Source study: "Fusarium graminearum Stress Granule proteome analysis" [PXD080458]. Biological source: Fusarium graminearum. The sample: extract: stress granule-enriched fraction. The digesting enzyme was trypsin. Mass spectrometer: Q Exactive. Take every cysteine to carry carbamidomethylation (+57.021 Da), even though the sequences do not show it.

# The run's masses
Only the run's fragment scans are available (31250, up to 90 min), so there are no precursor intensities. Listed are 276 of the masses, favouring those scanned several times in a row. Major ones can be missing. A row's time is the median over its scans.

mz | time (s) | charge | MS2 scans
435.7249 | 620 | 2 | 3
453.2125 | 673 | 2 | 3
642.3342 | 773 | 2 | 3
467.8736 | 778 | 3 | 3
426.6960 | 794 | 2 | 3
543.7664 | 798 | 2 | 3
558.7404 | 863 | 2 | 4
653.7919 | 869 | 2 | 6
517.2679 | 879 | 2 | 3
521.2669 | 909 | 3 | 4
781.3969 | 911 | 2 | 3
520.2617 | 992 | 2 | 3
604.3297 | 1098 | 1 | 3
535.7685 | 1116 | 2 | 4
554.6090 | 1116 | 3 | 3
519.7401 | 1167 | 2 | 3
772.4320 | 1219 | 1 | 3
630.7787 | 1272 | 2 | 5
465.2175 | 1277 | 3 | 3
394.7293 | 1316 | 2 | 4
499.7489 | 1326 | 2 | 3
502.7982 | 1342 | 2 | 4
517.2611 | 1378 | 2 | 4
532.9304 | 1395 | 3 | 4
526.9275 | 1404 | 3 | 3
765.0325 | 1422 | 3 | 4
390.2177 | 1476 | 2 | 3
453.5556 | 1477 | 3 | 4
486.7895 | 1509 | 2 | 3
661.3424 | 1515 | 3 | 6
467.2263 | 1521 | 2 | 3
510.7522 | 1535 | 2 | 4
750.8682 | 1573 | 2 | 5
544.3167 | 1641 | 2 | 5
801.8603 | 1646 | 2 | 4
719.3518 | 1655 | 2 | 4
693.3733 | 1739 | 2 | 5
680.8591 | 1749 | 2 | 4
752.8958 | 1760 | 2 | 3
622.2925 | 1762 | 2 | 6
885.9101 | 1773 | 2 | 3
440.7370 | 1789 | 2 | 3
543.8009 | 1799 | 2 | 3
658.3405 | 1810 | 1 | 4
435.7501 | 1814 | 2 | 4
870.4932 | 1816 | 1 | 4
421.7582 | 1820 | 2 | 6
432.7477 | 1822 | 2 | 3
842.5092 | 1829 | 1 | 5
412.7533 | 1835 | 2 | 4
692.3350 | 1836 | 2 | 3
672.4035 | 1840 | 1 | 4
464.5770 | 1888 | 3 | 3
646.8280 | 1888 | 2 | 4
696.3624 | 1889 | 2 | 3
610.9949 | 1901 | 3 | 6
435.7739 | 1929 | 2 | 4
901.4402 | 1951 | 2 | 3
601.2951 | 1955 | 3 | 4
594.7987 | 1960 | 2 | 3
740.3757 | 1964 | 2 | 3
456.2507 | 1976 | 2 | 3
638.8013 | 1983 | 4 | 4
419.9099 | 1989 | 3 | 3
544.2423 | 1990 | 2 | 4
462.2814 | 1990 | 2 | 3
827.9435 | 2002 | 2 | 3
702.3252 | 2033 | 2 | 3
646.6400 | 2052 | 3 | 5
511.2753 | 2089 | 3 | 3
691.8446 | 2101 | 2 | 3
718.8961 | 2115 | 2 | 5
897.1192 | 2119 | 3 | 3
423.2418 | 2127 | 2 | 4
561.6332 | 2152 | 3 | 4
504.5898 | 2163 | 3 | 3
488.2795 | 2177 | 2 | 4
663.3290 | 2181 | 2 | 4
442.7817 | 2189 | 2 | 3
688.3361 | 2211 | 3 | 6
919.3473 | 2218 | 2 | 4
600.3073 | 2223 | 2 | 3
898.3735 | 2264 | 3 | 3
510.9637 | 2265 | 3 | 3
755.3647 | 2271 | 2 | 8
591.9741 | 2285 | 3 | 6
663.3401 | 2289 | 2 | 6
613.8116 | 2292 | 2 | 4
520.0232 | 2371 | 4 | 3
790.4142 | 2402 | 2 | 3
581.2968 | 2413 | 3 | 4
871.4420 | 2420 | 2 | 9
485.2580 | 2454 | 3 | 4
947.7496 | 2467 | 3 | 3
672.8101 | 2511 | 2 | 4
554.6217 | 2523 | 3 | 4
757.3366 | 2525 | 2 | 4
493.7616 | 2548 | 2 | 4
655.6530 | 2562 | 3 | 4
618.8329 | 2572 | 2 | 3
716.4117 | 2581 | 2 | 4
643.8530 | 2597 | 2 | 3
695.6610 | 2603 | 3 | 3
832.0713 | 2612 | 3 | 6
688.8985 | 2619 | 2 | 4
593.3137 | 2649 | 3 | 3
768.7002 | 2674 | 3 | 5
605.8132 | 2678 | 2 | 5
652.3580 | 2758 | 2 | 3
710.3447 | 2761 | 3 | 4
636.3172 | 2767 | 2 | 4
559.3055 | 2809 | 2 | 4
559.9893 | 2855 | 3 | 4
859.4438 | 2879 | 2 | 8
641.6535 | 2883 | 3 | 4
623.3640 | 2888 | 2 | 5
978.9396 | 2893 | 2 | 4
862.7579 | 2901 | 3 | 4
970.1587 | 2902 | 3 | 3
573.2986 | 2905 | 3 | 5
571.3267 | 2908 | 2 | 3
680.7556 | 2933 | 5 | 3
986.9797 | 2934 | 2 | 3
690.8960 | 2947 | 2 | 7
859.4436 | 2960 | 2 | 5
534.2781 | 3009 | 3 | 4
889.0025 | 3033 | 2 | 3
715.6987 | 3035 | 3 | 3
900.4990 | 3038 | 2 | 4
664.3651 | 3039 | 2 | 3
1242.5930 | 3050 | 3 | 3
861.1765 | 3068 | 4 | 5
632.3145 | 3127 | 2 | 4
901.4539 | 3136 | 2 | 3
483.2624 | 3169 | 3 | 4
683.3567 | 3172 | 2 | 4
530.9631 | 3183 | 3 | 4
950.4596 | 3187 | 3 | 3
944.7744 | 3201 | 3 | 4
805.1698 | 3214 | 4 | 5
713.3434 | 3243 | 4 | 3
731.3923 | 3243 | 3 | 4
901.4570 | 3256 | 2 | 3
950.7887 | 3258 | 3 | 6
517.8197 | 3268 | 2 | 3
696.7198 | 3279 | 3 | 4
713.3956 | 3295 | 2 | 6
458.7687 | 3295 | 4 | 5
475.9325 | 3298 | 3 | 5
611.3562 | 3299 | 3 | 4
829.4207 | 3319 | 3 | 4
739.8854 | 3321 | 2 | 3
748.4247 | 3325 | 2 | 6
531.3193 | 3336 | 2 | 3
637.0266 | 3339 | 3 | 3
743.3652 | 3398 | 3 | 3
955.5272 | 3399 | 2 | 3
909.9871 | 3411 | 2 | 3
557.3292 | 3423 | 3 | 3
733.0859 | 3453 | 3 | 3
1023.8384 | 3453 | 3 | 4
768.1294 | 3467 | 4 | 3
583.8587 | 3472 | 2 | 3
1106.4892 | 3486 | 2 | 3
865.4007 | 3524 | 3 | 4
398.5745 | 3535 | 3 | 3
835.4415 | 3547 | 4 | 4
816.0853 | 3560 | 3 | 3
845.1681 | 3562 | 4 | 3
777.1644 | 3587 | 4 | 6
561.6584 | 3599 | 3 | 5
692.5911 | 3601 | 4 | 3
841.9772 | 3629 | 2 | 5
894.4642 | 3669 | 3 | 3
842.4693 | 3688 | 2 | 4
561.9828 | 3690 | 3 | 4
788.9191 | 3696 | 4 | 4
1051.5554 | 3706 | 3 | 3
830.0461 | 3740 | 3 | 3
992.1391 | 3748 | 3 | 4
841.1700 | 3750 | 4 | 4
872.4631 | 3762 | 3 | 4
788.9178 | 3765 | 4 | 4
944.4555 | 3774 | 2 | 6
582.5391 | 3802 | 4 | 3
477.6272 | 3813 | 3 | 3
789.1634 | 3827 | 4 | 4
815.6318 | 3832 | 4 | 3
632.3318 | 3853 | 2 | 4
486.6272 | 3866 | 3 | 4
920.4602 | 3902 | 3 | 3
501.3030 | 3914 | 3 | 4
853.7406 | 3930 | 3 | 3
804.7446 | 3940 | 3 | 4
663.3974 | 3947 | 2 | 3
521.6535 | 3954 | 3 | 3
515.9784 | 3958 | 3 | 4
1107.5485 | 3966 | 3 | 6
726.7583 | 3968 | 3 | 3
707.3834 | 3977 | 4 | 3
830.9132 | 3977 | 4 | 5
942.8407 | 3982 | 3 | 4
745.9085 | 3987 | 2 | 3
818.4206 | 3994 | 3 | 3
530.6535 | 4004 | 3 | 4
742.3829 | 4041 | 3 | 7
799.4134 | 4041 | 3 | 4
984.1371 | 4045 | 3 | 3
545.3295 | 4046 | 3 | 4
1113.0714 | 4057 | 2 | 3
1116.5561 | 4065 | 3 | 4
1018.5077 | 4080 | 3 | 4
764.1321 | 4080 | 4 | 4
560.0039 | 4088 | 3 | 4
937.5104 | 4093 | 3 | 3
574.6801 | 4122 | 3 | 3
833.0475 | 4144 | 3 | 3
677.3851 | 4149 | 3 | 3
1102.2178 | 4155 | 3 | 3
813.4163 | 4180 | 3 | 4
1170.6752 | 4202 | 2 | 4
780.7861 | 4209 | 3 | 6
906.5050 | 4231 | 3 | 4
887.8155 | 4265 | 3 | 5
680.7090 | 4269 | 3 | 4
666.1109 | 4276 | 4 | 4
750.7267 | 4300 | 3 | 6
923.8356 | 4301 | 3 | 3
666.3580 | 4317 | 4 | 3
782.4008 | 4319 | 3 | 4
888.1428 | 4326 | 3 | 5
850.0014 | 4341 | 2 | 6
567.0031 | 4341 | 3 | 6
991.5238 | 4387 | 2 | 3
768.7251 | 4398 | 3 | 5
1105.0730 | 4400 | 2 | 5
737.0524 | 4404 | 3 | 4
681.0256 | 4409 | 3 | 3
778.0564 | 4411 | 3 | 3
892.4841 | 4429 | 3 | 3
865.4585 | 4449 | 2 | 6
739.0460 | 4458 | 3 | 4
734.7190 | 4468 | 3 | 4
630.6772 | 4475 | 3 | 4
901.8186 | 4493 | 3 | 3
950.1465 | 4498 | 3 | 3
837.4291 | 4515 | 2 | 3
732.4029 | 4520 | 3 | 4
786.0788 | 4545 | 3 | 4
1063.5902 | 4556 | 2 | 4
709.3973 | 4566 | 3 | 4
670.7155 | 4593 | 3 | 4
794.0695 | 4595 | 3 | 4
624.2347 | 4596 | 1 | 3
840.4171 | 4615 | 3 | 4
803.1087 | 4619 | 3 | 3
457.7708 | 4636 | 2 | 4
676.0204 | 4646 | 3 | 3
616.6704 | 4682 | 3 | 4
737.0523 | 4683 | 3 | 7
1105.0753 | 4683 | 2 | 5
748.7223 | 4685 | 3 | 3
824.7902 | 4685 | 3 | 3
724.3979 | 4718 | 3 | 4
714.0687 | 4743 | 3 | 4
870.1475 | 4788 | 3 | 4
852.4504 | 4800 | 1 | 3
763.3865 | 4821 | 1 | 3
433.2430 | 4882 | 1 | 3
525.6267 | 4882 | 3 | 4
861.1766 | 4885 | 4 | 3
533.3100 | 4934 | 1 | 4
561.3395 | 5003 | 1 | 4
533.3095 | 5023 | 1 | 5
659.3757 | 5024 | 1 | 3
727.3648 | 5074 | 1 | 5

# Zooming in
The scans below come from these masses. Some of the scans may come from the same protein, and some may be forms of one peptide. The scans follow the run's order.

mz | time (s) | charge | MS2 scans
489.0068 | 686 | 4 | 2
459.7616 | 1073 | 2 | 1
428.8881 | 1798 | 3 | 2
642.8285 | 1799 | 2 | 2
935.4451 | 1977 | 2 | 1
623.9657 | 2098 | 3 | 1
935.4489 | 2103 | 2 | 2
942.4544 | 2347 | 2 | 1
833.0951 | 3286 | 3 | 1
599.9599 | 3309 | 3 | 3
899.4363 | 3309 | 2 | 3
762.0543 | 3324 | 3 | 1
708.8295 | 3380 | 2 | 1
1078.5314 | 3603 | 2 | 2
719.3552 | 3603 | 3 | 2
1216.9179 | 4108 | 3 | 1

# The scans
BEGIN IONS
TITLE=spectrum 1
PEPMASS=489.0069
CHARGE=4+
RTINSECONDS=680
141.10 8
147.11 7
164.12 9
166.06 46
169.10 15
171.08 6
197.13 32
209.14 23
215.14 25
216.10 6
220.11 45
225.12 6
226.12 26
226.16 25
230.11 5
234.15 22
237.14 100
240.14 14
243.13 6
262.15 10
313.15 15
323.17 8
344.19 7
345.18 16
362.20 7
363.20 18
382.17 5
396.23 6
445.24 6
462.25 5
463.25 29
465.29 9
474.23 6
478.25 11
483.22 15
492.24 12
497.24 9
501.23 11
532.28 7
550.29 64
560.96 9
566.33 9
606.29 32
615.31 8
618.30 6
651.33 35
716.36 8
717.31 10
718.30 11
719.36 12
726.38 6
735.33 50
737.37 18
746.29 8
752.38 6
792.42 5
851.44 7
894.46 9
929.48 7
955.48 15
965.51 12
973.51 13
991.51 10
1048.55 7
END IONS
Labelled peaks: 147.11 y1 | 234.15 y2 | 362.20 y3 | 463.25 y4 | 550.29 y5 | 651.33 y6 | 752.38 y7 | 894.46 y9 | 991.51 y10 | 237.14 b2 | 462.25 b4 | 737.37 b7 | 344.19 y3-H2O | 345.18 y3-NH3 | 445.24 y4-H2O | 532.28 y5-H2O | 973.51 y10-H2O | 618.30 b6-H2O | 719.36 b7-H2O | 851.44 b17-H2O++ | 209.14 a2 | 141.10 int PA-CO | 169.10 int PA | 216.10 int QS | 226.12 int PQ | 226.16 int PK | 230.11 int TQ | 240.14 int PAA | 313.15 int PQS | 465.29 int PKPAA | 566.33 int PKPAAT
Best candidate: VHPQSSTPKPAATTSTQSK, 0.99

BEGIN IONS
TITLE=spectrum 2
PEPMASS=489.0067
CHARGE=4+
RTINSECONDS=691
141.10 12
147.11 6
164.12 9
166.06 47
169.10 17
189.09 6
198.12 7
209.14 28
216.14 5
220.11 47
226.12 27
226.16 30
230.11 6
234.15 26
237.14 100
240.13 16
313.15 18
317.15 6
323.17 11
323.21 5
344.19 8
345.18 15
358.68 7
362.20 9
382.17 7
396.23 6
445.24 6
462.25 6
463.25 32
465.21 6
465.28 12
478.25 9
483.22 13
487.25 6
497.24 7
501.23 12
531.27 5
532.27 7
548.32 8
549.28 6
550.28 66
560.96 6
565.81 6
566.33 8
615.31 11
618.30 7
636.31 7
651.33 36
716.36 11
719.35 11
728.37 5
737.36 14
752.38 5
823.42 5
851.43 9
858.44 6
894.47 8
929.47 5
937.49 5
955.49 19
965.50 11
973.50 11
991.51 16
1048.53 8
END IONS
Same precursor as scan 1 and at about the same time. Shared peaks include that scan's y1, y2, y3, y4, y5, y6, y7 and y10.
Labelled peaks: 147.11 y1 | 234.15 y2 | 362.20 y3 | 463.25 y4 | 550.28 y5 | 651.33 y6 | 752.38 y7 | 823.42 y8 | 991.51 y10 | 237.14 b2 | 462.25 b4 | 549.28 b5 | 636.31 b6 | 737.36 b7 | 565.81 b11++ | 531.27 b16+++ | 216.14 y2-H2O | 344.19 y3-H2O | 345.18 y3-NH3 | 445.24 y4-H2O | 532.27 y5-H2O | 973.50 y10-H2O | 487.25 y10-H2O++ | 618.30 b6-H2O | 719.35 b7-H2O | 851.43 b17-H2O++ | 209.14 a2 | 141.10 int PA-CO | 169.10 int PA | 189.09 int ST | 198.12 int PQ-CO | 226.12 int PQ | 226.16 int PK | 230.11 int TQ | 240.13 int PAA | 313.15 int PQS | 317.15 int STQ | 323.21 int PKP | 465.28 int PKPAA | 566.33 int PKPAAT
Best candidate: VHPQSSTPKPAATTSTQSK, 0.99

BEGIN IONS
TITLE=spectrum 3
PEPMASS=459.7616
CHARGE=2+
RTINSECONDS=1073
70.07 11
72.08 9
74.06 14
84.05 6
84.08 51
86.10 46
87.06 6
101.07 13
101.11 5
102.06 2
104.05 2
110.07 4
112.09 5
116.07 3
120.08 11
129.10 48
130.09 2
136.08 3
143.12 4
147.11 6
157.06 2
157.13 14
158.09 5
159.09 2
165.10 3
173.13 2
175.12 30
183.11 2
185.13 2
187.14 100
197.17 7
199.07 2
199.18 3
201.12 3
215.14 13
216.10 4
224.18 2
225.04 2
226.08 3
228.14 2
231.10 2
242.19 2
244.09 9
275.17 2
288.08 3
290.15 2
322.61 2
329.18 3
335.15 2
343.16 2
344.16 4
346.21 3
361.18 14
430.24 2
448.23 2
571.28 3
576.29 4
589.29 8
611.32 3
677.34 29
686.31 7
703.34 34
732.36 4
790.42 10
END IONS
Labelled peaks: 175.12 y1 | 448.23 y3 | 576.29 y4 | 677.34 y5 | 790.42 y6 | 242.19 b2 | 158.09 y1-NH3 | 224.18 b2-H2O | 101.11 a1 | 74.06 Imm-T | 84.05 Imm-Q-NH3 | 84.08 Imm-K-NH3 | 86.10 Imm-L/I | 101.07 Imm-Q | 112.09 Imm-R-NH3 | 159.09 Imm-W
Best candidate: KITQSWR, 0.99
Likely co-fragmented peptide: TLNEVADR/2 at m/z 459.24, with 215.14 b2 | 290.15 y2 | 329.18 b3 | 361.18 y3 | 589.29 y5 | 703.34 y6

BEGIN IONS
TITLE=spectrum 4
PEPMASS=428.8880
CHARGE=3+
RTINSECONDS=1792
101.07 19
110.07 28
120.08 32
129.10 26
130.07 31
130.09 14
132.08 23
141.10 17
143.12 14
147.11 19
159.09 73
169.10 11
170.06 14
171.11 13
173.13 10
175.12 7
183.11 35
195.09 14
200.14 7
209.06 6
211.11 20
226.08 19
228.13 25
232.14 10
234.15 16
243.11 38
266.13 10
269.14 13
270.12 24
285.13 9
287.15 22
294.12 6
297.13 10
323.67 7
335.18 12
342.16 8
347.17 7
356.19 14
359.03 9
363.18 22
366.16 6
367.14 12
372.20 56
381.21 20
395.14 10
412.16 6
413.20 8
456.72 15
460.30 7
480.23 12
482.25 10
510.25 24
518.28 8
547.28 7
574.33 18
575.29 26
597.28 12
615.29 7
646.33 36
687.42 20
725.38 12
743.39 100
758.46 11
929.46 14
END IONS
Labelled peaks: 147.11 y1 | 234.15 y2 | 381.21 y3 | 518.28 y4 | 575.29 y5 | 646.33 y6 | 323.67 y6++ | 743.39 y7 | 372.20 y7++ | 929.46 y8 | 228.13 b2 | 356.19 b3 | 129.10 y1-H2O | 130.09 y1-NH3 | 725.38 y7-H2O | 456.72 y8-NH3++ | 211.11 b2-NH3 | 200.14 a2 | 141.10 int PA-CO | 169.10 int PA | 195.09 int GH | 243.11 int NQ | 266.13 int AGH | 285.13 int HF | 342.16 int GHF | 363.18 int PAGH | 413.20 int AGHF | 510.25 int PAGHF | 597.28 int PAGHFS | 101.07 Imm-Q | 110.07 Imm-H | 120.08 Imm-F | 159.09 Imm-W
Best candidate: LNQWPAGHFSK, 0.99

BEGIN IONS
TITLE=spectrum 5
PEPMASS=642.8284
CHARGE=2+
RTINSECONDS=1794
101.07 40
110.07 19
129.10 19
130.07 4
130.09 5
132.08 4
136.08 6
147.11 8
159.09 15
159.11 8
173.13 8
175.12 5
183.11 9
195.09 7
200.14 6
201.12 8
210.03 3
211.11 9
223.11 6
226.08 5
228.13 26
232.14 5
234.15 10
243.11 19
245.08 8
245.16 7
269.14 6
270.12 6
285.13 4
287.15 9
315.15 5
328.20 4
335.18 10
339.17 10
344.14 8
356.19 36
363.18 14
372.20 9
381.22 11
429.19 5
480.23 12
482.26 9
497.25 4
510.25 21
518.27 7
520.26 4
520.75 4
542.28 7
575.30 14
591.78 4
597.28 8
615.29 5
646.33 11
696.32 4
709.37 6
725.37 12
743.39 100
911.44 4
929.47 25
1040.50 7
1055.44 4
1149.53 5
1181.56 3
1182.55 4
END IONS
The same neutral mass as scan 4, in a different charge state and at about the same time. Shared peaks include scan 4's y2, y3, y4, y5, y6, y7, y7++ and y8.
Labelled peaks: 147.11 y1 | 234.15 y2 | 381.22 y3 | 518.27 y4 | 575.30 y5 | 646.33 y6 | 743.39 y7 | 372.20 y7++ | 929.47 y8 | 228.13 b2 | 356.19 b3 | 542.28 b4 | 129.10 y1-H2O | 130.09 y1-NH3 | 725.37 y7-H2O | 1040.50 y9-NH3 | 520.26 y9-H2O++ | 520.75 y9-NH3++ | 211.11 b2-NH3 | 339.17 b3-NH3 | 200.14 a2 | 328.20 a3 | 195.09 int GH | 243.11 int NQ | 285.13 int HF | 287.15 int QW-CO | 315.15 int QW | 363.18 int PAGH | 429.19 int NQW | 510.25 int PAGHF | 597.28 int PAGHFS | 101.07 Imm-Q | 110.07 Imm-H | 159.09 Imm-W
Best candidate: LNQWPAGHFSK, 0.99

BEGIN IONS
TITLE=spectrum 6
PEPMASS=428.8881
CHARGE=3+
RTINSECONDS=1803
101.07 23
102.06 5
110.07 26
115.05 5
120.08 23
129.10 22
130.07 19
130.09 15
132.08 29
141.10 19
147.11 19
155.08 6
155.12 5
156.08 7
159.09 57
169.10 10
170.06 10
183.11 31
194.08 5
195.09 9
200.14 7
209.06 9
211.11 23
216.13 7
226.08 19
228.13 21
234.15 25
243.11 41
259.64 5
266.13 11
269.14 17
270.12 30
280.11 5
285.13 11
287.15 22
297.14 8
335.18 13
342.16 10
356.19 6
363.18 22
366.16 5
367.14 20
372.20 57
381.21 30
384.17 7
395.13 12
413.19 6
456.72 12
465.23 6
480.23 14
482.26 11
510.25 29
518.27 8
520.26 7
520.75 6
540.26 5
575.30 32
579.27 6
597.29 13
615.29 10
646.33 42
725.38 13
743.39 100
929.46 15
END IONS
Same neutral mass as scan 5, at another charge and at about the same time. Shared peaks include scan 5's y2, y3, y4, y5, y6, y7, y7++ and y8.
Labelled peaks: 147.11 y1 | 234.15 y2 | 381.21 y3 | 518.27 y4 | 259.64 y4++ | 575.30 y5 | 646.33 y6 | 743.39 y7 | 372.20 y7++ | 929.46 y8 | 465.23 y8++ | 228.13 b2 | 356.19 b3 | 129.10 y1-H2O | 130.09 y1-NH3 | 216.13 y2-H2O | 725.38 y7-H2O | 456.72 y8-NH3++ | 520.26 y9-H2O++ | 520.75 y9-NH3++ | 211.11 b2-NH3 | 200.14 a2 | 141.10 int PA-CO | 169.10 int PA | 195.09 int GH | 243.11 int NQ | 266.13 int AGH | 285.13 int HF | 342.16 int GHF | 363.18 int PAGH | 413.19 int AGHF | 510.25 int PAGHF | 101.07 Imm-Q | 110.07 Imm-H | 120.08 Imm-F | 159.09 Imm-W
Best candidate: LNQWPAGHFSK, 0.99

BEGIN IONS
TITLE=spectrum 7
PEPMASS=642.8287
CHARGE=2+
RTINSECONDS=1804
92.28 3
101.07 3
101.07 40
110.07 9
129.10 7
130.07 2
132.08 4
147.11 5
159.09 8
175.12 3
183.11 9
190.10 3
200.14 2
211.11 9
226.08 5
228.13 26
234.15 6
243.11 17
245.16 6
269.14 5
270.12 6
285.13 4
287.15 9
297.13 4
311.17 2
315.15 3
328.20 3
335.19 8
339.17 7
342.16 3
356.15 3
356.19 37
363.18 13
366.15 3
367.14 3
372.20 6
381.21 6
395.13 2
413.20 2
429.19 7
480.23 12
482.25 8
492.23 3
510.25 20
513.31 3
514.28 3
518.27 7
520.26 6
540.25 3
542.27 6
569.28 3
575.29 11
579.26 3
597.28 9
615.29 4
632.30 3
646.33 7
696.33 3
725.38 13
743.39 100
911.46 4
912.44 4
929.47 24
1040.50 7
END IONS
Same neutral mass as scan 6, in a different charge state and at about the same time. Shared peaks include scan 6's y2, y3, y4, y5, y6, y7, y7++ and y8.
Labelled peaks: 147.11 y1 | 234.15 y2 | 381.21 y3 | 518.27 y4 | 575.29 y5 | 646.33 y6 | 743.39 y7 | 372.20 y7++ | 929.47 y8 | 228.13 b2 | 356.19 b3 | 542.27 b4 | 129.10 y1-H2O | 725.38 y7-H2O | 911.46 y8-H2O | 912.44 y8-NH3 | 1040.50 y9-NH3 | 520.26 y9-H2O++ | 211.11 b2-NH3 | 339.17 b3-NH3 | 200.14 a2 | 328.20 a3 | 514.28 a4 | 243.11 int NQ | 285.13 int HF | 287.15 int QW-CO | 315.15 int QW | 342.16 int GHF | 363.18 int PAGH | 413.20 int AGHF | 429.19 int NQW | 510.25 int PAGHF | 597.28 int PAGHFS | 101.07 Imm-Q | 110.07 Imm-H | 159.09 Imm-W
Best candidate: LNQWPAGHFSK, 0.99

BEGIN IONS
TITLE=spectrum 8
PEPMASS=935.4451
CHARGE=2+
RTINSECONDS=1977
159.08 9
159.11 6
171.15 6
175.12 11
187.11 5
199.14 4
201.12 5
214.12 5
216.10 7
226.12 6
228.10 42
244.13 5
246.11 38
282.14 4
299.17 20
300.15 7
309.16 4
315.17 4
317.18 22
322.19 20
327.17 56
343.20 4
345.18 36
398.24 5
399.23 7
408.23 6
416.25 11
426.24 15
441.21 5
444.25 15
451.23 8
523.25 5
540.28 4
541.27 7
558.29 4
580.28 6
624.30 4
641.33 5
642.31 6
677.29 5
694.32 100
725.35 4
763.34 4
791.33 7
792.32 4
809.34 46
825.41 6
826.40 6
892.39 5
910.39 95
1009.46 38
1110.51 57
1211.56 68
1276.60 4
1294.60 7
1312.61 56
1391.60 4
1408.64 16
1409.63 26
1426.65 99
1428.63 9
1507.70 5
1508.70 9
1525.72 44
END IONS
Labelled peaks: 175.12 y1 | 322.19 y2 | 451.23 y3 | 580.28 y4 | 694.32 y5 | 809.34 y6 | 910.39 y7 | 1009.46 y8 | 1110.51 y9 | 1211.56 y10 | 1312.61 y11 | 1426.65 y12 | 1525.72 y13 | 159.08 b2 | 246.11 b3 | 345.18 b4 | 444.25 b5 | 558.29 b6 | 677.29 y5-NH3 | 791.33 y6-H2O | 792.32 y6-NH3 | 1294.60 y11-H2O | 1408.64 y12-H2O | 1409.63 y12-NH3 | 1507.70 y13-H2O | 1508.70 y13-NH3 | 228.10 b3-H2O | 327.17 b4-H2O | 426.24 b5-H2O | 540.28 b6-H2O | 541.27 b6-NH3 | 641.33 b7-H2O | 642.31 b7-NH3 | 317.18 a4 | 416.25 a5 | 159.11 int SV-CO | 171.15 int VV-CO | 187.11 int SV | 199.14 int VV | 201.12 int TV | 214.12 int VN | 216.10 int NT | 226.12 int GSV-H2O | 244.13 int GSV | 315.17 int VNT | 343.20 int GSVV
Best candidate: TGSVVNTTTVTDNEEFR, 0.99

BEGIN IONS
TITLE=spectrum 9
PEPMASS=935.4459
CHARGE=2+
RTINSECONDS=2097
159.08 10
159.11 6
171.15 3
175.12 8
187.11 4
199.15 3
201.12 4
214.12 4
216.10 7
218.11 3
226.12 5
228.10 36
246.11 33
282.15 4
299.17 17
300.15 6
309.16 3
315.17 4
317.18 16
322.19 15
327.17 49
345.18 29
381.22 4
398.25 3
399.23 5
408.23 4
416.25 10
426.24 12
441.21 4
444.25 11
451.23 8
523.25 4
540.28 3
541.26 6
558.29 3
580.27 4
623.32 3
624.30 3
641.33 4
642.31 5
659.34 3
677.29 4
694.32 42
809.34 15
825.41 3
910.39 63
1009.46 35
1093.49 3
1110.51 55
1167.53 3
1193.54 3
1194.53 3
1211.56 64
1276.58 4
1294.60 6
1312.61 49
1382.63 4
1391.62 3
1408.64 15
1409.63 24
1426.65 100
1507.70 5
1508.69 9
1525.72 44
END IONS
The same precursor as scan 8, but 2 min later. Shared peaks include scan 8's y6, y7, y8, y9, y10, y11, y12 and y13.
Labelled peaks: 175.12 y1 | 322.19 y2 | 451.23 y3 | 580.27 y4 | 694.32 y5 | 809.34 y6 | 910.39 y7 | 1009.46 y8 | 1110.51 y9 | 1211.56 y10 | 1312.61 y11 | 1426.65 y12 | 1525.72 y13 | 159.08 b2 | 246.11 b3 | 345.18 b4 | 444.25 b5 | 558.29 b6 | 659.34 b7 | 677.29 y5-NH3 | 1093.49 y9-NH3 | 1193.54 y10-H2O | 1194.53 y10-NH3 | 1294.60 y11-H2O | 1408.64 y12-H2O | 1409.63 y12-NH3 | 1507.70 y13-H2O | 1508.69 y13-NH3 | 228.10 b3-H2O | 327.17 b4-H2O | 426.24 b5-H2O | 540.28 b6-H2O | 541.26 b6-NH3 | 641.33 b7-H2O | 642.31 b7-NH3 | 218.11 a3 | 317.18 a4 | 416.25 a5 | 159.11 int SV-CO | 171.15 int VV-CO | 187.11 int SV | 199.15 int VV | 201.12 int TV | 214.12 int VN | 216.10 int NT | 315.17 int VNT
Best candidate: TGSVVNTTTVTDNEEFR, 0.99

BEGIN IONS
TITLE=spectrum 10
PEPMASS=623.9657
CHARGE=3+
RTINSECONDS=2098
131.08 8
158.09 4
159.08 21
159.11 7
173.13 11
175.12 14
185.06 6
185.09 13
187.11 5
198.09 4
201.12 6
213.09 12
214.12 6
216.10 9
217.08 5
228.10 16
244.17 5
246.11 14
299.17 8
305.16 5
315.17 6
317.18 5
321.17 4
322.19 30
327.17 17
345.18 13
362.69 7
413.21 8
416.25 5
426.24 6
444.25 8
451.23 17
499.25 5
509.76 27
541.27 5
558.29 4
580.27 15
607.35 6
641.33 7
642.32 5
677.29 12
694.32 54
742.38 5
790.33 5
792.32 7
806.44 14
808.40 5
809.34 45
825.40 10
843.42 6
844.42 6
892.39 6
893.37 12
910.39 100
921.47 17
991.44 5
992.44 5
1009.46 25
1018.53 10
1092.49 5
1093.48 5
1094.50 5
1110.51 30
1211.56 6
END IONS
Same neutral mass as scan 8, at another charge, but 2 min later. Recurring here: that scan's y3, y4, y5, y6, y7, y8, y9 and y10.
Labelled peaks: 175.12 y1 | 322.19 y2 | 451.23 y3 | 580.27 y4 | 694.32 y5 | 809.34 y6 | 910.39 y7 | 1009.46 y8 | 1110.51 y9 | 1211.56 y10 | 159.08 b2 | 246.11 b3 | 345.18 b4 | 444.25 b5 | 558.29 b6 | 158.09 y1-NH3 | 305.16 y2-NH3 | 677.29 y5-NH3 | 792.32 y6-NH3 | 892.39 y7-H2O | 893.37 y7-NH3 | 991.44 y8-H2O | 992.44 y8-NH3 | 1092.49 y9-H2O | 1093.48 y9-NH3 | 228.10 b3-H2O | 327.17 b4-H2O | 426.24 b5-H2O | 541.27 b6-NH3 | 641.33 b7-H2O | 742.38 b8-H2O | 843.42 b9-H2O | 131.08 a2 | 317.18 a4 | 416.25 a5 | 159.11 int SV-CO | 173.13 int TV-CO | 187.11 int SV | 198.09 int NT-H2O | 201.12 int TV | 214.12 int VN | 216.10 int NT | 217.08 int TD | 315.17 int VNT | 844.42 b9-H2O isotope
Best candidate: TGSVVNTTTVTDNEEFR, 0.99
Likely co-fragmented peptide: DDPDAQAEFLK/2 at m/z 624.79, with 607.35 y5 | 806.44 y7 | 921.47 y8 | 1018.53 y9

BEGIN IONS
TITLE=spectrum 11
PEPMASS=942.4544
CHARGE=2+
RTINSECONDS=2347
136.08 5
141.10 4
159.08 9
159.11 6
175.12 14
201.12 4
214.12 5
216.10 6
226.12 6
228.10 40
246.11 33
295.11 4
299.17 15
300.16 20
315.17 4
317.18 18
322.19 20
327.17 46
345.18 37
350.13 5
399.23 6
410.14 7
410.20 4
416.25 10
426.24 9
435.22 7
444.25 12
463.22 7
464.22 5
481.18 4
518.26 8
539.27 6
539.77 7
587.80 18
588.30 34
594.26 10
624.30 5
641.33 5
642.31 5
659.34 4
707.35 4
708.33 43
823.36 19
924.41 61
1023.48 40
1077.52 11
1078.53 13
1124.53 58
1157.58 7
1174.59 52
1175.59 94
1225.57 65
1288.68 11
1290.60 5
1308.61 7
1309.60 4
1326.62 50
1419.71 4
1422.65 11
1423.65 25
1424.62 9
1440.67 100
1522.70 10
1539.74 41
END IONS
Labelled peaks: 175.12 y1 | 322.19 y2 | 708.33 y5 | 823.36 y6 | 924.41 y7 | 1023.48 y8 | 1124.53 y9 | 1225.57 y10 | 1326.62 y11 | 1440.67 y12 | 1539.74 y13 | 159.08 b2 | 246.11 b3 | 345.18 b4 | 444.25 b5 | 659.34 b7 | 1308.61 y11-H2O | 1309.60 y11-NH3 | 1422.65 y12-H2O | 1423.65 y12-NH3 | 1522.70 y13-NH3 | 228.10 b3-H2O | 327.17 b4-H2O | 426.24 b5-H2O | 641.33 b7-H2O | 642.31 b7-NH3 | 317.18 a4 | 416.25 a5 | 201.12 int TV | 214.12 int VN | 216.10 int NT | 315.17 int VNT
Best candidate: TGSVVNTTTVTDNE(+14.02)EFR, 0.45 / TGSVVNTTTVTDNEE(+14.02)FR, 0.45

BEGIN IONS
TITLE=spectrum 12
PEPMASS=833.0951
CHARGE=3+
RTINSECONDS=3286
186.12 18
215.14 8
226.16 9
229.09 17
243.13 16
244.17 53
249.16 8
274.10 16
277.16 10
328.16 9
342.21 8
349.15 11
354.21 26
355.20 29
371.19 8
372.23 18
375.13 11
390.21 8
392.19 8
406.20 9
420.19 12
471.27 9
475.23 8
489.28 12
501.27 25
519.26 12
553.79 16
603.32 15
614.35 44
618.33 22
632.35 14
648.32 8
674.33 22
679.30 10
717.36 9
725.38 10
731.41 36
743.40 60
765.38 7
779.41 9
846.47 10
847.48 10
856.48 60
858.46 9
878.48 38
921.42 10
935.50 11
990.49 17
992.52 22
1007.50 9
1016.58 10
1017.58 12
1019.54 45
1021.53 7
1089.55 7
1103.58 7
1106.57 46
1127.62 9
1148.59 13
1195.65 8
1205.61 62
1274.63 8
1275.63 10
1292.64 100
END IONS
Labelled peaks: 244.17 y2 | 372.23 y3 | 501.27 y4 | 614.35 y5 | 743.40 y6 | 856.48 y7 | 1019.54 y8 | 1148.59 y9 | 342.21 b4 | 489.28 b5 | 618.33 b6 | 731.41 b7 | 878.48 b8 | 935.50 b9 | 992.52 b10 | 1106.57 b11 | 553.79 b11++ | 603.32 b12++ | 226.16 y2-H2O | 354.21 y3-H2O | 355.20 y3-NH3 | 725.38 y6-H2O | 471.27 b5-H2O | 1089.55 b11-NH3 | 1275.63 b13-NH3 | 990.49 b19-NH3++ | 186.12 a3 | 229.09 int GGN | 249.16 int YL-CO | 274.10 int SGE | 277.16 int YL | 328.16 int GGNV | 371.19 int LEQ | 390.21 int FEL | 406.20 int EYL
Best candidate: VGGKFELFGGNVSGEYLELEQPK, 0.99

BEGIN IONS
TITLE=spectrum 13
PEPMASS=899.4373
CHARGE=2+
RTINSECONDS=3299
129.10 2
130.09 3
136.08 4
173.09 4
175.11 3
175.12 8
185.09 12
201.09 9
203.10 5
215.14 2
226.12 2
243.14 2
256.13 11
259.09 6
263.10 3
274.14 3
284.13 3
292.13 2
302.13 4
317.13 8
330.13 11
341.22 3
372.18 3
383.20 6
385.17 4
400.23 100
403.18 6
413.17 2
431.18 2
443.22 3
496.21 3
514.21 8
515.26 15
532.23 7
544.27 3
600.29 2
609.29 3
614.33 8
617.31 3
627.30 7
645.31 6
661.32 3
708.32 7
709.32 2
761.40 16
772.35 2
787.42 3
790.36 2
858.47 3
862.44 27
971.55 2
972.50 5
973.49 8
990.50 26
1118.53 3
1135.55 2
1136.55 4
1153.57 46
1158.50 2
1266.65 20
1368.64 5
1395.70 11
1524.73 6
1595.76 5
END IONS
Labelled peaks: 175.12 y1 | 400.23 y3 | 515.26 y4 | 614.33 y5 | 761.40 y6 | 862.44 y7 | 990.50 y8 | 1153.57 y9 | 1266.65 y10 | 1395.70 y11 | 1524.73 y12 | 1595.76 y13 | 203.10 b2 | 274.14 b3 | 403.18 b4 | 532.23 b5 | 645.31 b6 | 383.20 y3-NH3 | 972.50 y8-H2O | 1135.55 y9-H2O | 1136.55 y9-NH3 | 185.09 b2-H2O | 256.13 b3-H2O | 385.17 b4-H2O | 514.21 b5-H2O | 627.30 b6-H2O | 790.36 b7-H2O | 175.11 a2 | 617.31 a6 | 173.09 int TA | 201.09 int AE | 215.14 int EL-CO | 226.12 int PQ | 243.14 int EL | 259.09 int EE | 284.13 int TAE-H2O | 292.13 int YQ | 302.13 int TAE | 330.13 int AEE | 372.18 int EEL | 431.18 int TAEE | 443.22 int AEEL | 136.08 Imm-Y
Best candidate: TTAEELYQTFVDPQR, 0.99

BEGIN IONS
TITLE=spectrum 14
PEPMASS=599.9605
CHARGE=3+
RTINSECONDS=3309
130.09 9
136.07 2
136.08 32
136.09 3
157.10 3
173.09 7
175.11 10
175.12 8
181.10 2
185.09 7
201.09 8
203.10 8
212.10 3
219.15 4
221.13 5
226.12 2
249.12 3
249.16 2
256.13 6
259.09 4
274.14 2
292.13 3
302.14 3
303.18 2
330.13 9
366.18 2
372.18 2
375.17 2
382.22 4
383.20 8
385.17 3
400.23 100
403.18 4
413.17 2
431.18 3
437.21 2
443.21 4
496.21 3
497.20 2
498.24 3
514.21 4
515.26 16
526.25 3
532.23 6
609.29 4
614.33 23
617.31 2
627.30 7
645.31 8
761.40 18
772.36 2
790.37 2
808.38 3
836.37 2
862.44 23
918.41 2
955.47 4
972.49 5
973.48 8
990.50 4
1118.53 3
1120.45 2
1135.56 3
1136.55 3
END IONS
The same neutral mass as scan 13, at another charge and at about the same time. Recurring here: that scan's b6, y1, y3, y4, y5, y6, y7 and y8.
Labelled peaks: 175.12 y1 | 303.18 y2 | 400.23 y3 | 515.26 y4 | 614.33 y5 | 761.40 y6 | 862.44 y7 | 990.50 y8 | 203.10 b2 | 274.14 b3 | 403.18 b4 | 532.23 b5 | 645.31 b6 | 808.38 b7 | 382.22 y3-H2O | 383.20 y3-NH3 | 498.24 y4-NH3 | 249.12 y4-H2O++ | 972.49 y8-H2O | 973.48 y8-NH3 | 1135.56 y9-H2O | 1136.55 y9-NH3 | 185.09 b2-H2O | 256.13 b3-H2O | 385.17 b4-H2O | 514.21 b5-H2O | 627.30 b6-H2O | 790.37 b7-H2O | 918.41 b8-H2O | 175.11 a2 | 173.09 int TA | 201.09 int AE | 226.12 int PQ | 259.09 int EE | 292.13 int YQ | 302.14 int TAE | 330.13 int AEE | 372.18 int EEL | 431.18 int TAEE | 443.21 int AEEL | 136.08 Imm-Y
Best candidate: TTAEELYQTFVDPQR, 0.99

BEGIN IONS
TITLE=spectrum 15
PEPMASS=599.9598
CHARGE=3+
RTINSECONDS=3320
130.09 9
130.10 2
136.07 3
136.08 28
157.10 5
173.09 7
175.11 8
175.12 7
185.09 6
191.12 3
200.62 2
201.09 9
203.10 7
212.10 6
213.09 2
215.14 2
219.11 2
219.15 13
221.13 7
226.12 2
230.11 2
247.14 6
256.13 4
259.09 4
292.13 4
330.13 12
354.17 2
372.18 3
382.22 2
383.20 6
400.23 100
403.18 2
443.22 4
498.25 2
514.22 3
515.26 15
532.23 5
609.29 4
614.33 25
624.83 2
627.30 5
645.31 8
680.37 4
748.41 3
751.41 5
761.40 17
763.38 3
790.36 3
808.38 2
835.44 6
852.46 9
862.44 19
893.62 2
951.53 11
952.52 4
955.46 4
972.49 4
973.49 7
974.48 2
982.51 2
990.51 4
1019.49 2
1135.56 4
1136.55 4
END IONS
The same precursor as scan 14 and at about the same time. Recurring here: scan 14's b7, y1, y3, y4, y5, y6, y7 and y8.
Labelled peaks: 175.12 y1 | 400.23 y3 | 200.62 y3++ | 515.26 y4 | 614.33 y5 | 761.40 y6 | 862.44 y7 | 990.51 y8 | 203.10 b2 | 403.18 b4 | 532.23 b5 | 645.31 b6 | 808.38 b7 | 382.22 y3-H2O | 383.20 y3-NH3 | 972.49 y8-H2O | 973.49 y8-NH3 | 1135.56 y9-H2O | 1136.55 y9-NH3 | 624.83 y10-H2O++ | 185.09 b2-H2O | 256.13 b3-H2O | 514.22 b5-H2O | 627.30 b6-H2O | 790.36 b7-H2O | 1019.49 b9-H2O | 175.11 a2 | 173.09 int TA | 201.09 int AE | 212.10 int QT-H2O | 213.09 int DP | 219.15 int FV-CO | 226.12 int PQ | 230.11 int QT | 247.14 int FV | 259.09 int EE | 292.13 int YQ | 330.13 int AEE | 354.17 int EEL-H2O | 372.18 int EEL | 443.22 int AEEL | 136.08 Imm-Y
Best candidate: TTAEELYQTFVDPQR, 0.99

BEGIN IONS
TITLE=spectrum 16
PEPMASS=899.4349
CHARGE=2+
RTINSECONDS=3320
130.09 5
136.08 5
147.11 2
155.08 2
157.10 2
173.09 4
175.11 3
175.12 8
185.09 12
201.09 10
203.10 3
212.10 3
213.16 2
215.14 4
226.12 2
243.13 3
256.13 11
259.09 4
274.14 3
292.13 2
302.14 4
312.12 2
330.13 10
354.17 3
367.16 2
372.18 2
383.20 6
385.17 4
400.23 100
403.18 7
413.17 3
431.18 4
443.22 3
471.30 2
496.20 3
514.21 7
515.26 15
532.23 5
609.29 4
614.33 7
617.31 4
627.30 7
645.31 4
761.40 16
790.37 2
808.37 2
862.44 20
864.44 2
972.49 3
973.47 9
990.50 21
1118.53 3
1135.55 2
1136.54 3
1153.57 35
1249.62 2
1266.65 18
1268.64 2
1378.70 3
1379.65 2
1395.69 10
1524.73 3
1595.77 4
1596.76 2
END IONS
The same neutral mass as scan 15, in a different charge state and at about the same time. The peaks in common include scan 15's b7, y1, y3, y4, y5, y6, y7 and y8.
Labelled peaks: 175.12 y1 | 400.23 y3 | 515.26 y4 | 614.33 y5 | 761.40 y6 | 862.44 y7 | 990.50 y8 | 1153.57 y9 | 1266.65 y10 | 1395.69 y11 | 1524.73 y12 | 1595.77 y13 | 203.10 b2 | 274.14 b3 | 403.18 b4 | 532.23 b5 | 645.31 b6 | 808.37 b7 | 383.20 y3-NH3 | 972.49 y8-H2O | 973.47 y8-NH3 | 1135.55 y9-H2O | 1136.54 y9-NH3 | 1249.62 y10-NH3 | 185.09 b2-H2O | 256.13 b3-H2O | 385.17 b4-H2O | 514.21 b5-H2O | 627.30 b6-H2O | 790.37 b7-H2O | 175.11 a2 | 617.31 a6 | 155.08 int TA-H2O | 173.09 int TA | 201.09 int AE | 215.14 int EL-CO | 226.12 int PQ | 243.13 int EL | 259.09 int EE | 292.13 int YQ | 302.14 int TAE | 312.12 int AEE-H2O | 330.13 int AEE | 354.17 int EEL-H2O | 372.18 int EEL | 431.18 int TAEE | 443.22 int AEEL | 136.08 Imm-Y
Best candidate: TTAEELYQTFVDPQR, 0.99

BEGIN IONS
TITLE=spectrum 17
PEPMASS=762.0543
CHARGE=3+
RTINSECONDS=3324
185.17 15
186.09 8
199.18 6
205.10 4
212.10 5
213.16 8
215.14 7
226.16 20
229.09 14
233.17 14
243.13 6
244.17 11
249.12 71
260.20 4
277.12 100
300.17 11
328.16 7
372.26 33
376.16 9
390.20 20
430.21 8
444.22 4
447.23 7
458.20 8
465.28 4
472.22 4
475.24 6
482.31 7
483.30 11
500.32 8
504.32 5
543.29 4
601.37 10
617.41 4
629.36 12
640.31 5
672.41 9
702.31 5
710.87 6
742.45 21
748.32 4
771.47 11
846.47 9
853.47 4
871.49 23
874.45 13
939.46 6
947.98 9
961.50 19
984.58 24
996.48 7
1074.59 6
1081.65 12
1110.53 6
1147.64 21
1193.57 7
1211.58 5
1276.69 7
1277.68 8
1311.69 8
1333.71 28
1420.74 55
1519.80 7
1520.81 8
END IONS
Labelled peaks: 372.26 y3 | 500.32 y4 | 629.36 y5 | 742.45 y6 | 871.49 y7 | 984.58 y8 | 1147.64 y9 | 1276.69 y10 | 1333.71 y11 | 1420.74 y12 | 710.87 y12++ | 1519.80 y13 | 874.45 y16++ | 947.98 y17++ | 277.12 b2 | 390.20 b3 | 482.31 y4-H2O | 483.30 y4-NH3 | 853.47 y7-H2O | 939.46 y17-NH3++ | 748.32 b7-NH3 | 249.12 a2 | 205.10 int FG | 215.14 int EL-CO | 226.16 int PK | 229.09 int GGN | 243.13 int EL | 328.16 int GGNV | 376.16 int FGGN | 1520.81 y13 isotope
Best candidate: FELFGGNVSGEYLELEQPKK, 0.98
Likely co-fragmented peptide: LVDDPNVVAPFLPK/2 at m/z 762.43, with 213.16 b2 | 244.17 y2 | 601.37 y5 | 672.41 y6 | 771.47 y7 | 1081.65 y10

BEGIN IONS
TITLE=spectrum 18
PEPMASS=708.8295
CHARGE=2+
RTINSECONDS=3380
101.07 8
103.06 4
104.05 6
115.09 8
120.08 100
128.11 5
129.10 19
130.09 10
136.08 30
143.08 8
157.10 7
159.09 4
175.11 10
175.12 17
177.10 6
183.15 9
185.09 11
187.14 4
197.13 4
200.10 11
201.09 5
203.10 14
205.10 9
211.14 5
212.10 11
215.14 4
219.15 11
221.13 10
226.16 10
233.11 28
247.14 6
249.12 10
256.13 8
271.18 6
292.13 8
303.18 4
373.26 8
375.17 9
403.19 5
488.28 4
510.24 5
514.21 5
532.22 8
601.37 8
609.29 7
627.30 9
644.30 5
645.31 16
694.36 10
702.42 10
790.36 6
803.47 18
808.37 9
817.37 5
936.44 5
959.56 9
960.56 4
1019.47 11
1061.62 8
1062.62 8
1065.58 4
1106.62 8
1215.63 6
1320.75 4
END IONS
Against scan 16, the neutral mass is about 381.21 Da lighter. Shared peaks include scan 16's b2, b4, b5, b6 and b7. Moved by the same mass: scan 16's y5 to 233.11 (y2 here), y8 to 609.29 (y5 here).
Labelled peaks: 233.11 y2 | 609.29 y5 | 203.10 b2 | 403.19 b4 | 532.22 b5 | 645.31 b6 | 808.37 b7 | 185.09 b2-H2O | 256.13 b3-H2O | 514.21 b5-H2O | 627.30 b6-H2O | 790.36 b7-H2O | 1019.47 b9-H2O | 175.11 a2 | 201.09 int AE | 219.15 int FV-CO | 221.13 int TF-CO | 247.14 int FV | 249.12 int TF | 292.13 int YQ | 101.07 Imm-Q | 120.08 Imm-F | 136.08 Imm-Y
Best candidate: TTAEELYQTFVD, 0.99

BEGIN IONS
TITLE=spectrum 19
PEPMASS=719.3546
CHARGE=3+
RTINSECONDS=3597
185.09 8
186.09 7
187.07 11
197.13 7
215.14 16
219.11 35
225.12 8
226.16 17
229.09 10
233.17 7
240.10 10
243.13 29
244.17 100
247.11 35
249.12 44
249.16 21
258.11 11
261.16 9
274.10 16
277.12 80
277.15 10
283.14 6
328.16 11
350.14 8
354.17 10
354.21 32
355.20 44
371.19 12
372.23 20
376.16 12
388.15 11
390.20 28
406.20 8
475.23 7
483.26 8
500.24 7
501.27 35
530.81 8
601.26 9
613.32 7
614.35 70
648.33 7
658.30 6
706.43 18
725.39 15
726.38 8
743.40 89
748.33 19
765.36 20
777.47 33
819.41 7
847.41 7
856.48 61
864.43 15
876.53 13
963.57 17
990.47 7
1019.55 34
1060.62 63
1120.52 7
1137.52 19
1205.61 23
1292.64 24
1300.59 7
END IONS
Against scan 17, the neutral mass is about 128.10 Da lighter. The peaks in common include that scan's b2 and b3. Moved by the same mass: scan 17's y3 to 244.17 (y2 here), y4 to 372.23 (y3 here), y5 to 501.27 (y4 here), y6 to 614.35 (y5 here), y7 to 743.40 (y6 here).
Labelled peaks: 244.17 y2 | 372.23 y3 | 501.27 y4 | 614.35 y5 | 743.40 y6 | 856.48 y7 | 1019.55 y8 | 1205.61 y10 | 1292.64 y11 | 277.12 b2 | 390.20 b3 | 765.36 b7 | 864.43 b8 | 1137.52 b11 | 1300.59 b12 | 226.16 y2-H2O | 354.21 y3-H2O | 355.20 y3-NH3 | 483.26 y4-H2O | 725.39 y6-H2O | 748.33 b7-NH3 | 847.41 b8-NH3 | 990.47 b10-H2O | 249.12 a2 | 187.07 int GE | 215.14 int EL-CO | 225.12 int EL-H2O | 229.09 int GGN | 233.17 int LF-CO | 240.10 int EQ-H2O | 243.13 int EL | 249.16 int YL-CO | 258.11 int EQ | 261.16 int LF | 274.10 int SGE | 277.15 int YL | 328.16 int GGNV | 350.14 int GEY | 371.19 int LEQ | 376.16 int FGGN | 406.20 int EYL | 500.24 int ELEQ
Best candidate: FELFGGNVSGEYLELEQPK, 0.99

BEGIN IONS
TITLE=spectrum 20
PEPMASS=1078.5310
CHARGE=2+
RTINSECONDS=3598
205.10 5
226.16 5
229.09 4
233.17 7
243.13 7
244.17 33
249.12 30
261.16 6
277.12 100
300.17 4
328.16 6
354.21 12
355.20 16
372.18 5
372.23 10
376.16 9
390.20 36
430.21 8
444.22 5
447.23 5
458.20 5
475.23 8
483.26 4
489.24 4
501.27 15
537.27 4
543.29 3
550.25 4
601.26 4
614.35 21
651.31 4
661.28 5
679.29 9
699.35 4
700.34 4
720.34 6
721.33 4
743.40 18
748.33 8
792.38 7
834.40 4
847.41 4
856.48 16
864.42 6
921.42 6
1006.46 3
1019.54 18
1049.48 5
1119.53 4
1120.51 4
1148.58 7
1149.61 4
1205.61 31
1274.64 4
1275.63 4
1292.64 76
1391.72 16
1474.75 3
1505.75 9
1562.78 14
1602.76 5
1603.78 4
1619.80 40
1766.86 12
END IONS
The same neutral mass as scan 19, at another charge and at about the same time. Recurring here: scan 19's y2, y4, y5, y6, y7, y8, y10 and y11.
Labelled peaks: 244.17 y2 | 501.27 y4 | 614.35 y5 | 743.40 y6 | 856.48 y7 | 1019.54 y8 | 1148.58 y9 | 1205.61 y10 | 1292.64 y11 | 1391.72 y12 | 1505.75 y13 | 1562.78 y14 | 1619.80 y15 | 1766.86 y16 | 277.12 b2 | 390.20 b3 | 537.27 b4 | 864.42 b8 | 226.16 y2-H2O | 354.21 y3-H2O | 355.20 y3-NH3 | 483.26 y4-H2O | 1274.64 y11-H2O | 1602.76 y15-NH3 | 748.33 b7-NH3 | 847.41 b8-NH3 | 249.12 a2 | 205.10 int FG | 229.09 int GGN | 233.17 int LF-CO | 243.13 int EL | 261.16 int LF | 328.16 int GGNV | 376.16 int FGGN | 1275.63 y11-H2O isotope
Best candidate: FELFGGNVSGEYLELEQPK, 0.99

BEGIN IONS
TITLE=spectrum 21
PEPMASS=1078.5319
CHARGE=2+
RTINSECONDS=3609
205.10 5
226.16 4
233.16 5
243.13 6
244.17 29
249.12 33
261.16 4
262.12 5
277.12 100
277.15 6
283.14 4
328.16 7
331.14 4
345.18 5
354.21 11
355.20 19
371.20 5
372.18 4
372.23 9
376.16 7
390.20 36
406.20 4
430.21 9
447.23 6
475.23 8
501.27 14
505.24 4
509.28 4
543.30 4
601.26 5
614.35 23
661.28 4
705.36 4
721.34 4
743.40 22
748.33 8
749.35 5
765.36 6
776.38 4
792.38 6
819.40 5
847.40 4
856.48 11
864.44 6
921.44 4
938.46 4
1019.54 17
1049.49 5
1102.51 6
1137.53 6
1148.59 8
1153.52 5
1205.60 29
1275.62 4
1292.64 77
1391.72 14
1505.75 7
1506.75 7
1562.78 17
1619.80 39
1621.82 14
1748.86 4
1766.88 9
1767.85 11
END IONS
The same precursor as scan 20 and at about the same time. The peaks in common include scan 20's y9, y10, y11, y12, y13, y14, y15 and y16.
Labelled peaks: 244.17 y2 | 372.23 y3 | 501.27 y4 | 614.35 y5 | 743.40 y6 | 856.48 y7 | 1019.54 y8 | 1148.59 y9 | 1205.60 y10 | 1292.64 y11 | 1391.72 y12 | 1505.75 y13 | 1562.78 y14 | 1619.80 y15 | 1766.88 y16 | 277.12 b2 | 390.20 b3 | 765.36 b7 | 864.44 b8 | 1137.53 b11 | 226.16 y2-H2O | 354.21 y3-H2O | 355.20 y3-NH3 | 1275.62 y11-NH3 | 1748.86 y16-H2O | 748.33 b7-NH3 | 847.40 b8-NH3 | 249.12 a2 | 205.10 int FG | 233.16 int LF-CO | 243.13 int EL | 261.16 int LF | 262.12 int FGG | 328.16 int GGNV | 371.20 int LEQ | 376.16 int FGGN | 1506.75 y13 isotope
Best candidate: FELFGGNVSGEYLELEQPK, 0.99

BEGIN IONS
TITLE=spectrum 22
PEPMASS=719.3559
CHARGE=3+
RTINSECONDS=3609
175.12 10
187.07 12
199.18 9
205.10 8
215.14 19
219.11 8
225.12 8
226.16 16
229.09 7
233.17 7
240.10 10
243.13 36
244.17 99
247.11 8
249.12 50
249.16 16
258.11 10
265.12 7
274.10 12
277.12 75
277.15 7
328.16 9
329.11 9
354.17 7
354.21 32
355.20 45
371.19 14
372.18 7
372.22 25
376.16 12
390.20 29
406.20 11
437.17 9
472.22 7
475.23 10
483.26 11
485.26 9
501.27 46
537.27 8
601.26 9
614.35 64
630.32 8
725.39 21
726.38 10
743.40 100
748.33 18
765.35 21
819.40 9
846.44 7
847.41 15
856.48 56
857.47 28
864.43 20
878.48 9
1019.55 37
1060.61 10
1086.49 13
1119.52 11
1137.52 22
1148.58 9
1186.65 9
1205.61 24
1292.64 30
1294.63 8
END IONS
Same neutral mass as scan 20, in a different charge state and at about the same time. The peaks in common include that scan's y4, y5, y6, y7, y8, y9, y10 and y11.
Labelled peaks: 244.17 y2 | 372.22 y3 | 501.27 y4 | 614.35 y5 | 743.40 y6 | 856.48 y7 | 1019.55 y8 | 1148.58 y9 | 1205.61 y10 | 1292.64 y11 | 277.12 b2 | 390.20 b3 | 537.27 b4 | 765.35 b7 | 864.43 b8 | 1137.52 b11 | 226.16 y2-H2O | 354.21 y3-H2O | 355.20 y3-NH3 | 483.26 y4-H2O | 725.39 y6-H2O | 748.33 b7-NH3 | 1119.52 b11-H2O | 249.12 a2 | 187.07 int GE | 205.10 int FG | 215.14 int EL-CO | 225.12 int EL-H2O | 229.09 int GGN | 240.10 int EQ-H2O | 243.13 int EL | 258.11 int EQ | 274.10 int SGE | 328.16 int GGNV | 371.19 int LEQ | 376.16 int FGGN | 406.20 int EYL | 437.17 int SGEY | 485.26 int LELE
Best candidate: FELFGGNVSGEYLELEQPK, 0.99

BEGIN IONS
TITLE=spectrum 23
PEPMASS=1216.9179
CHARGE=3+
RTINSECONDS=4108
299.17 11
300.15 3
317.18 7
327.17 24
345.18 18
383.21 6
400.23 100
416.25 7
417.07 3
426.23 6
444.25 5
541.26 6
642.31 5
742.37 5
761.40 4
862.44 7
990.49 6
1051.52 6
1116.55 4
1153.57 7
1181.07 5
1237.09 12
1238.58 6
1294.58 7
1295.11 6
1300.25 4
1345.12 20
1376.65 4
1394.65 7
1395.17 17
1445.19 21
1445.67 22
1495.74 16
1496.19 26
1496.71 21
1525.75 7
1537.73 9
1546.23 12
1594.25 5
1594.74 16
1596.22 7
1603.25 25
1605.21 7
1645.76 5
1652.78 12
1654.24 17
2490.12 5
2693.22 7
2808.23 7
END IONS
Against scan 13, this peptide measures about 1850.87 Da heavier. Shared peaks include that scan's y3, y6, y7, y8 and y9.
Labelled peaks: 400.23 y3 | 761.40 y6 | 862.44 y7 | 990.49 y8 | 1153.57 y9 | 1237.09 y20++ | 1294.58 y21++ | 1345.12 y22++ | 1394.65 y23++ | 1445.19 y24++ | 1546.23 y26++ | 1603.25 y27++ | 1652.78 y28++ | 345.18 b4 | 444.25 b5 | 383.21 y3-NH3 | 1537.73 y26-NH3++ | 1594.25 y27-H2O++ | 1594.74 y27-NH3++ | 327.17 b4-H2O | 426.23 b5-H2O | 541.26 b6-NH3 | 642.31 b7-NH3 | 742.37 b8-H2O | 317.18 a4 | 416.25 a5
Best candidate: TGSVVNTTTVTDNEEFRTTAEELYQTFVDPQR, 0.90

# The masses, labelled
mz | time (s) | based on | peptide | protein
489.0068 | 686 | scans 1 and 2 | VHPQSSTPKPAATTSTQSK | Uncharacterized protein (A0A4U9EXN3)
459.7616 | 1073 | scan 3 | KITQSWR | Uncharacterized protein (A0A4U9EXN3)
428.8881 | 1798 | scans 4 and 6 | LNQWPAGHFSK | Uncharacterized protein (A0A4U9EXN3)
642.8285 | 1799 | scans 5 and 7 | LNQWPAGHFSK | Uncharacterized protein (A0A4U9EXN3)
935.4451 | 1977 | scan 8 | TGSVVNTTTVTDNEEFR | Uncharacterized protein (A0A4U9EXN3)
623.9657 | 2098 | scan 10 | TGSVVNTTTVTDNEEFR | Uncharacterized protein (A0A4U9EXN3)
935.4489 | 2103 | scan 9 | TGSVVNTTTVTDNEEFR | Uncharacterized protein (A0A4U9EXN3)
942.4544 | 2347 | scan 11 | TGSVVNTTTVTDNE(+14.02)EFR (site uncertain) | Uncharacterized protein (A0A4U9EXN3)
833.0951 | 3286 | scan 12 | VGGKFELFGGNVSGEYLELEQPK | Uncharacterized protein (A0A4U9EXN3)
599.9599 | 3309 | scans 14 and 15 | TTAEELYQTFVDPQR | Uncharacterized protein (A0A4U9EXN3)
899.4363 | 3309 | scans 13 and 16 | TTAEELYQTFVDPQR | Uncharacterized protein (A0A4U9EXN3)
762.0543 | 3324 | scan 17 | FELFGGNVSGEYLELEQPKK | Uncharacterized protein (A0A4U9EXN3)
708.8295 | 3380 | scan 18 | TTAEELYQTFVD | Uncharacterized protein (A0A4U9EXN3)
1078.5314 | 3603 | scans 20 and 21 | FELFGGNVSGEYLELEQPK | Uncharacterized protein (A0A4U9EXN3)
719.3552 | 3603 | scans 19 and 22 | FELFGGNVSGEYLELEQPK | Uncharacterized protein (A0A4U9EXN3)
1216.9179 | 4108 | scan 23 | TGSVVNTTTVTDNEEFRTTAEELYQTFVDPQR | Uncharacterized protein (A0A4U9EXN3)

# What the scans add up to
- Scans 1, 2, 3, 4, 5, 6, 7, 8, 9, 10, 11, 12, 13, 14, 15, 16, 17, 18, 19, 20, 21, 22 and 23: 10 peptides of Uncharacterized protein (FUG_LOCUS187951, A0A4U9EXN3, Gibberella zeae). These scans cover residues 165-215 and 232-272 of its 325 residues.